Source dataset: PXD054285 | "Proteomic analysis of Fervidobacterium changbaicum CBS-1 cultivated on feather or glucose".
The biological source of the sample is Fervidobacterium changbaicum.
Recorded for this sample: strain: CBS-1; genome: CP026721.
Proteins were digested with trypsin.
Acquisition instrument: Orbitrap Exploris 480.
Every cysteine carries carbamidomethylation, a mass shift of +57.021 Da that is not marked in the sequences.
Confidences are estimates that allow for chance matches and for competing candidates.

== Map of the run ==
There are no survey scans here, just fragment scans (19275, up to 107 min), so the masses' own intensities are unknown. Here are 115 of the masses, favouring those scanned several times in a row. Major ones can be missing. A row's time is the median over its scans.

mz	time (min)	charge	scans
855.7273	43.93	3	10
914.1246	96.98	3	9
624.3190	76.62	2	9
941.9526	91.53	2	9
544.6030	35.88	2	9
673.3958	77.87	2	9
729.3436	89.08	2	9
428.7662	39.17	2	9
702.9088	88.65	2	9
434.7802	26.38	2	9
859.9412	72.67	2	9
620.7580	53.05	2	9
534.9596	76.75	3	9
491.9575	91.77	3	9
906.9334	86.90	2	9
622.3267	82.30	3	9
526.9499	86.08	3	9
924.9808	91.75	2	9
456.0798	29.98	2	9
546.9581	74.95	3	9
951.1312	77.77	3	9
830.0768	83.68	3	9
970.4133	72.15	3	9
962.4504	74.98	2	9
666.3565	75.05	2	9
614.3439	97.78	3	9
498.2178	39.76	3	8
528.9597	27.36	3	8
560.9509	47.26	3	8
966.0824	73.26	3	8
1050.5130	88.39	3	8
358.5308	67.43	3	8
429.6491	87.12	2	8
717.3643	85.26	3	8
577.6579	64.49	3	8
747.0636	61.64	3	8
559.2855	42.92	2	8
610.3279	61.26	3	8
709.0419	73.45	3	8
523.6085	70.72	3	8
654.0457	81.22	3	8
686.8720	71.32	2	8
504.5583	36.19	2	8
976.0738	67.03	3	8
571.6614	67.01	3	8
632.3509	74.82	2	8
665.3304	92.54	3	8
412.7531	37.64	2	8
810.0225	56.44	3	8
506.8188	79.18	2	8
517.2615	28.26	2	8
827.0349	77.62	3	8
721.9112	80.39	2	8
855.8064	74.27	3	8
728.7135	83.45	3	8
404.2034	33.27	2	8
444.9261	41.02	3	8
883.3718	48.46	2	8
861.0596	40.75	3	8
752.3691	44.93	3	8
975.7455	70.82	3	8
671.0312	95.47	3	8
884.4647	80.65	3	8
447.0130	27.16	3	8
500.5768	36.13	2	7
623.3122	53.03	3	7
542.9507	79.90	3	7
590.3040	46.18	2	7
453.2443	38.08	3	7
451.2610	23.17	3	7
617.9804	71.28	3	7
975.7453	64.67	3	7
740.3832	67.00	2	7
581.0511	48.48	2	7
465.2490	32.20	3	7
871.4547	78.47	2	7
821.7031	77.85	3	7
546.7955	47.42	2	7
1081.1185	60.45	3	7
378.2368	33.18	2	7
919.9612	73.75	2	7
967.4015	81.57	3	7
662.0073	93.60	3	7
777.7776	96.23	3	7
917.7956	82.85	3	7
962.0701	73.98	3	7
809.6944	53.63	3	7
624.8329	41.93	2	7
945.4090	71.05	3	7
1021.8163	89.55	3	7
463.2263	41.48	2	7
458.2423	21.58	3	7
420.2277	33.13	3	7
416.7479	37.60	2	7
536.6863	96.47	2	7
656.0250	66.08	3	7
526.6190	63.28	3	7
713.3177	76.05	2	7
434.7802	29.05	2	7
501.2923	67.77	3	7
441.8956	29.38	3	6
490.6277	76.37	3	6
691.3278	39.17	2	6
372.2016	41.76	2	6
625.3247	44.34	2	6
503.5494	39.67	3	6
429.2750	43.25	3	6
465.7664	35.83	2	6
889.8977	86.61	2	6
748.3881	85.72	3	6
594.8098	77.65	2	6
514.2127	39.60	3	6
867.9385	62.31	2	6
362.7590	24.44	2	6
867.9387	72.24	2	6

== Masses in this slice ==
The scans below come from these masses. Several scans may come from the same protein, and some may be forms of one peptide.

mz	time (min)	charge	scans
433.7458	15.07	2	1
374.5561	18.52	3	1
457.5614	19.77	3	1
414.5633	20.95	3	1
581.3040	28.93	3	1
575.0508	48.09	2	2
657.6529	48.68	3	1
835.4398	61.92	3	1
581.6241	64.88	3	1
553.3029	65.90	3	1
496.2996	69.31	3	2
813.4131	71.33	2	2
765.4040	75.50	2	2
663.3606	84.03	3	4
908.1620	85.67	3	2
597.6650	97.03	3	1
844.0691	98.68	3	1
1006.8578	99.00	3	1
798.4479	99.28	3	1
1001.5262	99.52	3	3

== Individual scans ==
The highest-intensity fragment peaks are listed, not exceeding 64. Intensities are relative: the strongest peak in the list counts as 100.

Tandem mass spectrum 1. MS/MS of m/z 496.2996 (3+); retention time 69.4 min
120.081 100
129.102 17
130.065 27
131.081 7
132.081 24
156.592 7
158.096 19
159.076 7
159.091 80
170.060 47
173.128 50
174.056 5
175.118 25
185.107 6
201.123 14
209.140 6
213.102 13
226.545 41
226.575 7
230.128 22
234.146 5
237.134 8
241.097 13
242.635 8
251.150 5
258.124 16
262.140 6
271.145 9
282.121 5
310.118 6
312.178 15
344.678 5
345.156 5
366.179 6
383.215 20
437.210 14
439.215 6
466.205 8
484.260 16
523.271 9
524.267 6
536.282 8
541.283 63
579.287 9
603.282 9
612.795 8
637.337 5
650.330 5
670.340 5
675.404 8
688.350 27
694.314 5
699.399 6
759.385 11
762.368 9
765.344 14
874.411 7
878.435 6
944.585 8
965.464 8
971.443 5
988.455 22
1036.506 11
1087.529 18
Peptide call: VSDKIGVITNLLSK [probable]
Fragment matches:
m/z 234.146: y2
m/z 675.404: y6
m/z 944.585: y9
m/z 699.399: b7
m/z 129.102: y1-H2O

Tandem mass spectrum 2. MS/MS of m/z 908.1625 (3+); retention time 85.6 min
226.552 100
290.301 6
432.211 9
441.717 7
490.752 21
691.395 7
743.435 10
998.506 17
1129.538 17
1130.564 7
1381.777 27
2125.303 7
Peptide call: HALNGGFTTVMIVPGSANVIGGQGAILK [possible]
Fragment matches:
m/z 743.435: y8
m/z 1381.777: y15
m/z 691.395: y15++
m/z 998.506: b10
m/z 1129.538: b11
m/z 441.717: b9-NH3++
m/z 490.752: b10-H2O++

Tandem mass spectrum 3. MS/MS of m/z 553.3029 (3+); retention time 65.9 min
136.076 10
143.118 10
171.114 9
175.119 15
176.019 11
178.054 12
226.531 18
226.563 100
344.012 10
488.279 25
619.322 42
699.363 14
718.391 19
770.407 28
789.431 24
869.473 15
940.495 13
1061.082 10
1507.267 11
Peptide call: KIAEEAGAVAVMALER [probable]
From: Pyridoxal 5'-phosphate synthase subunit PdxS (pdxS, A0ABX5QT63)
Fragment matches:
m/z 175.119: y1
m/z 488.279: y4
m/z 619.322: y5
m/z 718.391: y6
m/z 789.431: y7
m/z 699.363: b7
m/z 770.407: b8
m/z 869.473: b9
m/z 940.495: b10
m/z 143.118: AV-CO internal
m/z 171.114: AV internal

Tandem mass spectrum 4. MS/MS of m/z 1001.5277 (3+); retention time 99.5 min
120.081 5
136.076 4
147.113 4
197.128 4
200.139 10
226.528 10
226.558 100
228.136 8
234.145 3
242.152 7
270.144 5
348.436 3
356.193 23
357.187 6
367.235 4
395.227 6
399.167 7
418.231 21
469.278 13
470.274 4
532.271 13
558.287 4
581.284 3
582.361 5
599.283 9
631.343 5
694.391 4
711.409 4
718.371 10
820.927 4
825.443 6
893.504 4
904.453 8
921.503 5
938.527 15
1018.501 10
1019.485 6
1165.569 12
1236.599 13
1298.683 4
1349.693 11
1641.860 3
Peptide call: NIQIIENIPTMSVTVLAFNWSVNPSSK [confident]
Fragment matches:
m/z 147.113: y1
m/z 234.145: y2
m/z 418.231: y4
m/z 532.271: y5
m/z 631.343: y6
m/z 718.371: y7
m/z 904.453: y8
m/z 1018.501: y9
m/z 1165.569: y10
m/z 1236.599: y11
m/z 1349.693: y12
m/z 228.136: b2
m/z 356.193: b3
m/z 469.278: b4
m/z 582.361: b5
m/z 711.409: b6
m/z 825.443: b7
m/z 938.527: b8
m/z 694.391: b6-NH3
m/z 921.503: b8-NH3
m/z 200.139: a2
m/z 242.152: IQ internal
m/z 120.081: imm F

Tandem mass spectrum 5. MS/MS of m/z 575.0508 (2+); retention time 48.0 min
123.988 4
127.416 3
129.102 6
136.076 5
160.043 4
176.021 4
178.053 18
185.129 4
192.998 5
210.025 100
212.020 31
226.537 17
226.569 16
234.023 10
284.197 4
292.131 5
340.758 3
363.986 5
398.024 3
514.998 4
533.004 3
Peptide call: no peptide assigned

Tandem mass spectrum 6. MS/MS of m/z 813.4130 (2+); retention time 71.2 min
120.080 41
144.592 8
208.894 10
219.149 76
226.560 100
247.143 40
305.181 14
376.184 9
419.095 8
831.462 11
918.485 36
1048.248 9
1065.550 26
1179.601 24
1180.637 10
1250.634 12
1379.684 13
Peptide call: FVEANFSAVQDLSAK [confident]
Fragment matches:
m/z 305.181: y3
m/z 831.462: y8
m/z 918.485: y9
m/z 1065.550: y10
m/z 1179.601: y11
m/z 1250.634: y12
m/z 1379.684: y13
m/z 247.143: b2
m/z 376.184: b3
m/z 219.149: a2
m/z 120.080: imm F

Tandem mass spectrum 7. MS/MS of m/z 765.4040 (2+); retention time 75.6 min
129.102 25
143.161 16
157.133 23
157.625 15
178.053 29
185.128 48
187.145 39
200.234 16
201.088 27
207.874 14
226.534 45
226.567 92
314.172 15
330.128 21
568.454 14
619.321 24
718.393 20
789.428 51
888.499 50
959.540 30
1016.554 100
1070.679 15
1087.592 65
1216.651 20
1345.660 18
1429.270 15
Relative to scan 3, this peptide measures about 128.09 Da lighter. The peaks in common include scan 3's y5, y6 and y7.
Peptide call: IAEEAGAVAVMALER [confident]
From: Pyridoxal 5'-phosphate synthase subunit PdxS (pdxS, A0ABX5QT63)
Fragment matches:
m/z 619.321: y5
m/z 718.393: y6
m/z 789.428: y7
m/z 888.499: y8
m/z 959.540: y9
m/z 1016.554: y10
m/z 1087.592: y11
m/z 1216.651: y12
m/z 1345.660: y13
m/z 185.128: b2
m/z 314.172: b3
m/z 157.133: a2
m/z 201.088: AE internal
m/z 330.128: AEE internal

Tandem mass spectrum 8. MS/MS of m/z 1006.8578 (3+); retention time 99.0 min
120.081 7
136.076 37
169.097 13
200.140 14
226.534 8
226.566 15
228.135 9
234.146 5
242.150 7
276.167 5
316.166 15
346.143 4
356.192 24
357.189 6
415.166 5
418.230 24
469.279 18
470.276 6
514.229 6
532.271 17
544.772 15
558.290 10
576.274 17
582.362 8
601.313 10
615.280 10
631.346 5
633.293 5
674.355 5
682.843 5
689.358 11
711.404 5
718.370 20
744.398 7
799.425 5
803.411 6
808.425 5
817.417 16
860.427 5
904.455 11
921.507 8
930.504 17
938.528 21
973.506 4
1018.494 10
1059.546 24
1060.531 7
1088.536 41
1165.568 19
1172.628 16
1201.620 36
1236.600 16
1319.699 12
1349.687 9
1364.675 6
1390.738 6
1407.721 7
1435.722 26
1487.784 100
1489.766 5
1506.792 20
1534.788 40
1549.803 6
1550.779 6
Compared with scan 4, the neutral mass is about 15.99 Da heavier. Recurring here: scan 4's y5, y6, y7, y8, y9, y10, y11 and y12.
Peptide call: NIQIIENIPTM(ox)SVTVLAFNWSVNPSSK [confident]
Fragment matches:
m/z 234.146: y2
m/z 418.230: y4
m/z 532.271: y5
m/z 631.346: y6
m/z 718.370: y7
m/z 904.455: y8
m/z 1018.494: y9
m/z 1165.568: y10
m/z 1236.600: y11
m/z 1349.687: y12
m/z 1549.803: y14
m/z 228.135: b2
m/z 356.192: b3
m/z 469.279: b4
m/z 582.362: b5
m/z 711.404: b6
m/z 938.528: b8
m/z 808.425: b7-NH3
m/z 921.507: b8-NH3
m/z 200.140: a2
m/z 346.143: PTM(ox) internal
m/z 633.293: PTM(ox)SVT internal
m/z 120.081: imm F

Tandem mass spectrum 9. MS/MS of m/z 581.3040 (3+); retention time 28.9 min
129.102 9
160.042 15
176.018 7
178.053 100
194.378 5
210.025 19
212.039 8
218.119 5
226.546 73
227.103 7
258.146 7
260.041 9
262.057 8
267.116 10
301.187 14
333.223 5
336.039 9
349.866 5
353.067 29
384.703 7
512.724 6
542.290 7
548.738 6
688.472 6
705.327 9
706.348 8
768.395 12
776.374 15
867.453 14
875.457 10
Peptide call: KGEVQPEVVAAETQEK [probable]
From: ABC transporter substrate-binding protein (CBS1_00510, A0ABX5QPI8)
Fragment matches:
m/z 705.327: y6
m/z 776.374: y7
m/z 875.457: y8
m/z 542.290: b5
m/z 768.395: b7
m/z 384.703: b7++
m/z 867.453: b8
m/z 129.102: y1-H2O
m/z 258.146: y2-H2O

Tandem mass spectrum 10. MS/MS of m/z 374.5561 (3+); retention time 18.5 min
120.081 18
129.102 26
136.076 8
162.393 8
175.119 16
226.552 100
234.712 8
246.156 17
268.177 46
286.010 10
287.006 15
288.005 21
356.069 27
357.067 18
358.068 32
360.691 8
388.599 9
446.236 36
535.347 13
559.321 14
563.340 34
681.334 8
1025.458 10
Peptide call: VRIGHIAEAR [probable]
From: Pyridoxal 5'-phosphate synthase subunit PdxS (pdxS, A0ABX5QT63)
Fragment matches:
m/z 175.119: y1
m/z 246.156: y2
m/z 446.236: y4
m/z 559.321: y5
m/z 563.340: b5
m/z 120.081: b2-NH3++
m/z 535.347: a5

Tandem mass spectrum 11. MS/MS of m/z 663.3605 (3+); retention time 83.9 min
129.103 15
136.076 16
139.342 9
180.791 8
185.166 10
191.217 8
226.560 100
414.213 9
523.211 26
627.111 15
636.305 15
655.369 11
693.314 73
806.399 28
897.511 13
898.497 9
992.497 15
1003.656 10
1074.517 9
Peptide call: LKLGNELEVSVIGLGCMR [probable]
Fragment matches:
m/z 523.211: y4
m/z 693.314: y6
m/z 806.399: y7
m/z 992.497: y9
m/z 655.369: b6
m/z 897.511: b8

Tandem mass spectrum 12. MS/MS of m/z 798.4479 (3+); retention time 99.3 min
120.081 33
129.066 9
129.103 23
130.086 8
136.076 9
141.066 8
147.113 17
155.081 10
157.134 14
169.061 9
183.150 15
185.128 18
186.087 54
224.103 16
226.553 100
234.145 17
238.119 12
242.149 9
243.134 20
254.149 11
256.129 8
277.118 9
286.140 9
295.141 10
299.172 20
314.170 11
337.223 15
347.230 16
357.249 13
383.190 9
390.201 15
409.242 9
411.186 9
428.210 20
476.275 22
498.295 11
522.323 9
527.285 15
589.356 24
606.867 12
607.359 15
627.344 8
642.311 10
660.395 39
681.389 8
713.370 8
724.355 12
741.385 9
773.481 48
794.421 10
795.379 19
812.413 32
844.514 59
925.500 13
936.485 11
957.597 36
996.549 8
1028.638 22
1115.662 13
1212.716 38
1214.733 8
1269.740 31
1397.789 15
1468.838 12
Peptide call: ANLEVDVAIAGAGPSALALAIELSK [confident]
Fragment matches:
m/z 147.113: y1
m/z 234.145: y2
m/z 347.230: y3
m/z 476.275: y4
m/z 589.356: y5
m/z 660.395: y6
m/z 773.481: y7
m/z 844.514: y8
m/z 957.597: y9
m/z 1028.638: y10
m/z 1115.662: y11
m/z 1212.716: y12
m/z 606.867: y12++
m/z 1269.740: y13
m/z 1397.789: y15
m/z 1468.838: y16
m/z 186.087: b2
m/z 299.172: b3
m/z 428.210: b4
m/z 527.285: b5
m/z 642.311: b6
m/z 741.385: b7
m/z 812.413: b8
m/z 925.500: b9
m/z 996.549: b10
m/z 129.103: y1-H2O
m/z 130.086: y1-NH3
m/z 169.061: b2-NH3
m/z 411.186: b4-NH3
m/z 724.355: b7-NH3
m/z 795.379: b8-NH3
m/z 129.066: AG internal
m/z 155.081: GP internal
m/z 157.134: AI-CO internal
m/z 185.128: AI internal
m/z 238.119: PSA-H2O internal
m/z 242.149: IAG internal
m/z 243.134: LE internal
m/z 256.129: PSA internal
m/z 286.140: DVA internal
m/z 314.170: VDV internal

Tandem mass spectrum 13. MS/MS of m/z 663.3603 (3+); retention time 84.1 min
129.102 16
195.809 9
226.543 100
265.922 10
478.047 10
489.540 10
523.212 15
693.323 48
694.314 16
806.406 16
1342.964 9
Same precursor as scan 11 and at about the same time. The peaks in common include that scan's y4, y6 and y7.
Peptide call: LKLGNELEVSVIGLGCMR [possible]
Fragment matches:
m/z 523.212: y4
m/z 693.323: y6
m/z 806.406: y7

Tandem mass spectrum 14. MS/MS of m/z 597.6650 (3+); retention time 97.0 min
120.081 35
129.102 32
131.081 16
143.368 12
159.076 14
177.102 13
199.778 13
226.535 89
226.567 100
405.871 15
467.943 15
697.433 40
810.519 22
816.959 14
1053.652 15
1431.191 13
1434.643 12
Peptide call: GTGFEFVDKIVGGVIPR [probable]
Fragment matches:
m/z 697.433: y7
m/z 810.519: y8
m/z 1053.652: y10
m/z 816.959: y15++
m/z 159.076: b2
m/z 131.081: a2
m/z 120.081: imm F

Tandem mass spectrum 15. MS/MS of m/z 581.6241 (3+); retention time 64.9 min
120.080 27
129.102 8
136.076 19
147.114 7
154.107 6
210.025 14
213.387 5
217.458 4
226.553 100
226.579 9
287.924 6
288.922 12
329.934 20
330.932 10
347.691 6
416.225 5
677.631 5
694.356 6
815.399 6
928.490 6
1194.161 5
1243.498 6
Peptide call: FPVHVNYAFMTSTTK [possible]
From: ABC transporter substrate-binding protein (CBS1_00510, A0ABX5QPI8), if the peptide is right
Fragment matches:
m/z 147.114: y1
m/z 815.399: y7
m/z 694.356: b6
m/z 347.691: b6++
m/z 129.102: y1-H2O
m/z 120.080: imm F
m/z 136.076: imm Y

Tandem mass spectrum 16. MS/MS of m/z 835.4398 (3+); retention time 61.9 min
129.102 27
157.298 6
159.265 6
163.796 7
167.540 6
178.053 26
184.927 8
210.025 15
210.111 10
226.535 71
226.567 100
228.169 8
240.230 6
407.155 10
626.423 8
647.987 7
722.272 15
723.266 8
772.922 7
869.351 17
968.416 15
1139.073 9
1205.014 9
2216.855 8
Peptide call: KVIITAPAKGEDITVVFGCNEDK [possible]
Fragment matches:
m/z 722.272: y6
m/z 869.351: y7
m/z 968.416: y8
m/z 1139.073: y21++
m/z 228.169: b2
m/z 626.423: b6
m/z 129.102: y1-H2O

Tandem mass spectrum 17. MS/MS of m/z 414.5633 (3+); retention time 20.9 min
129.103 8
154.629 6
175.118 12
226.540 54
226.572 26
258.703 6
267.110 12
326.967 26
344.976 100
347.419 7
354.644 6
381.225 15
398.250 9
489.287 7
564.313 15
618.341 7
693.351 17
Peptide call: QRLPEEWRK [probable]
Fragment matches:
m/z 489.287: y3
m/z 618.341: y4
m/z 398.250: b3
m/z 129.103: y1-H2O
m/z 381.225: b3-NH3

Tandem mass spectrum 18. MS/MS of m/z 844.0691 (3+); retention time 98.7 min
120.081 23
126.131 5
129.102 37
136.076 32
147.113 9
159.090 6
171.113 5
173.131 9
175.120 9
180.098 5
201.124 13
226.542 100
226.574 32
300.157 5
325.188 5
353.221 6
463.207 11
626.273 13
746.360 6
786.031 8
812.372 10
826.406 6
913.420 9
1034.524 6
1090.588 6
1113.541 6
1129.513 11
Peptide call: EVGIEIPNLCYLSETSVYGACR [probable]
Fragment matches:
m/z 175.120: y1
m/z 463.207: y4
m/z 626.273: y5
m/z 812.372: y7
m/z 913.420: y8
m/z 1129.513: y10
m/z 201.124: a2
m/z 300.157: GIE internal
m/z 325.188: IPN internal
m/z 136.076: imm Y

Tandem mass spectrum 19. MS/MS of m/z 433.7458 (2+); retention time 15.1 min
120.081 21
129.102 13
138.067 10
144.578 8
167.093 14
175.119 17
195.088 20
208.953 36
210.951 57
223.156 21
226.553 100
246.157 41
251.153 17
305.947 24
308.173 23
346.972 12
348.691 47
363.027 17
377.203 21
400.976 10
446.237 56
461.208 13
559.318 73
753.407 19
Relative to scan 10, the neutral mass is about 255.17 Da lighter. Shared peaks include that scan's y1, y2, y4 and y5. Shifted by that mass: scan 10's b5 to 308.173 (b3 here).
Peptide call: IGHIAEAR [confident]
From: Pyridoxal 5'-phosphate synthase subunit PdxS (pdxS, A0ABX5QT63)
Fragment matches:
m/z 175.119: y1
m/z 246.157: y2
m/z 446.237: y4
m/z 559.318: y5
m/z 348.691: y6++
m/z 753.407: y7
m/z 377.203: y7++
m/z 308.173: b3
m/z 167.093: GH-CO internal
m/z 195.088: GH internal
m/z 223.156: HI-CO internal
m/z 251.153: HI internal

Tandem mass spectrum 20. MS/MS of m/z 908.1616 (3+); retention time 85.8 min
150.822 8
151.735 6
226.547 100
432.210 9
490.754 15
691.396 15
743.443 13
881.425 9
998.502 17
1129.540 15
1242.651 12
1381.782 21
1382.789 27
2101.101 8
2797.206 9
Peptide call: HALNGGFTTVMIVPGSANVIGGQGAILK [possible]
Fragment matches:
m/z 743.443: y8
m/z 1381.782: y15
m/z 691.396: y15++
m/z 998.502: b10
m/z 1129.540: b11
m/z 1242.651: b12
m/z 881.425: b9-H2O
m/z 490.754: b10-H2O++
m/z 1382.789: y15 isotope

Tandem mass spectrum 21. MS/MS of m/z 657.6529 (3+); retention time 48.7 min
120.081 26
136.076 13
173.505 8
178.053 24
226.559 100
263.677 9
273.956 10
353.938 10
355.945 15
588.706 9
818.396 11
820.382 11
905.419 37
Peptide call: YKEEGVNFVSSQDIAER [possible]
From: Redox-sensing transcriptional repressor Rex (rex, A0ABX5QQ72), if the peptide is right
Fragment matches:
m/z 818.396: y7
m/z 905.419: y8
m/z 820.382: b7
m/z 120.081: imm F
m/z 136.076: imm Y

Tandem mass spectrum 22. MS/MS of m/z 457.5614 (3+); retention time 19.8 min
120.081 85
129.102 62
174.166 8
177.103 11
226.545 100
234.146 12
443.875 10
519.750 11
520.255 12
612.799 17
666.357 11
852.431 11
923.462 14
Peptide call: FGKDADAFRESK [probable]
From: ABC transporter substrate-binding protein (CBS1_00510, A0ABX5QPI8)
Fragment matches:
m/z 234.146: y2
m/z 666.357: y5
m/z 852.431: y7
m/z 923.462: y8
m/z 519.750: y9++
m/z 129.102: y1-H2O
m/z 177.103: a2
m/z 520.255: FRES internal
m/z 120.081: imm F

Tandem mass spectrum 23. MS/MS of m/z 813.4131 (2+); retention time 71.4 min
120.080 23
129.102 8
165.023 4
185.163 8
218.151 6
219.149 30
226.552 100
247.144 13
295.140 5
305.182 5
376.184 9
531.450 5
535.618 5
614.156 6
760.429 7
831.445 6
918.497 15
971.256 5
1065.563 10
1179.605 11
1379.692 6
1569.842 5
Same precursor as scan 6 and at about the same time. Recurring here: that scan's b2, b3, y3, y8, y9, y10, y11 and y13.
Peptide call: FVEANFSAVQDLSAK [confident]
Fragment matches:
m/z 218.151: y2
m/z 305.182: y3
m/z 760.429: y7
m/z 831.445: y8
m/z 918.497: y9
m/z 1065.563: y10
m/z 1179.605: y11
m/z 1379.692: y13
m/z 247.144: b2
m/z 376.184: b3
m/z 129.102: y1-H2O
m/z 219.149: a2
m/z 120.080: imm F

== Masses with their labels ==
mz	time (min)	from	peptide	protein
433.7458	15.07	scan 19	IGHIAEAR	pdxS
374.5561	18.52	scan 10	VRIGHIAEAR	pdxS
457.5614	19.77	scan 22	FGKDADAFRESK	ABC transporter substrate-binding protein (A0ABX5QPI8)
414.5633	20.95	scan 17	QRLPEEWRK	-
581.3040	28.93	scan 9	KGEVQPEVVAAETQEK	ABC transporter substrate-binding protein (A0ABX5QPI8)
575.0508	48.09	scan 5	unassigned	-
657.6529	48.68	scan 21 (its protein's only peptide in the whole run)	YKEEGVNFVSSQDIAER (uncertain)	rex, if the peptide is right (rests on one peptide)
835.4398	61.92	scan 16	KVIITAPAKGEDITVVFGCNEDK (uncertain)	-
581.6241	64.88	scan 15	FPVHVNYAFMTSTTK (uncertain)	ABC transporter substrate-binding protein (A0ABX5QPI8), if the peptide is right
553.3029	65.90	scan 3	KIAEEAGAVAVMALER	pdxS
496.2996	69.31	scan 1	VSDKIGVITNLLSK	-
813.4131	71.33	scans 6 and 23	FVEANFSAVQDLSAK	-
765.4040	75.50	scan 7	IAEEAGAVAVMALER	pdxS
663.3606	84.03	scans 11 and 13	LKLGNELEVSVIGLGCMR	-
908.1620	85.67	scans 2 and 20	HALNGGFTTVMIVPGSANVIGGQGAILK (uncertain)	-
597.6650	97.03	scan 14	GTGFEFVDKIVGGVIPR	-
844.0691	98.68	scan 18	EVGIEIPNLCYLSETSVYGACR	-
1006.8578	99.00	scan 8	NIQIIENIPTM(ox)SVTVLAFNWSVNPSSK	-
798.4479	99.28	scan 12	ANLEVDVAIAGAGPSALALAIELSK	-
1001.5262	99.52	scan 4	NIQIIENIPTMSVTVLAFNWSVNPSSK	-

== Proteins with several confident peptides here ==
- Scans 3, 7, 10 and 19: 4 peptides of Pyridoxal 5'-phosphate synthase subunit PdxS (pdxS, A0ABX5QT63). These scans cover residues 31-46 and 81-90 of its 291 residues.
- Scans 9 and 22: 2 peptides of ABC transporter substrate-binding protein (CBS1_00510, A0ABX5QPI8). These scans cover residues 252-263 and 414-429 of its 462 residues. Scan 15 may belong here too.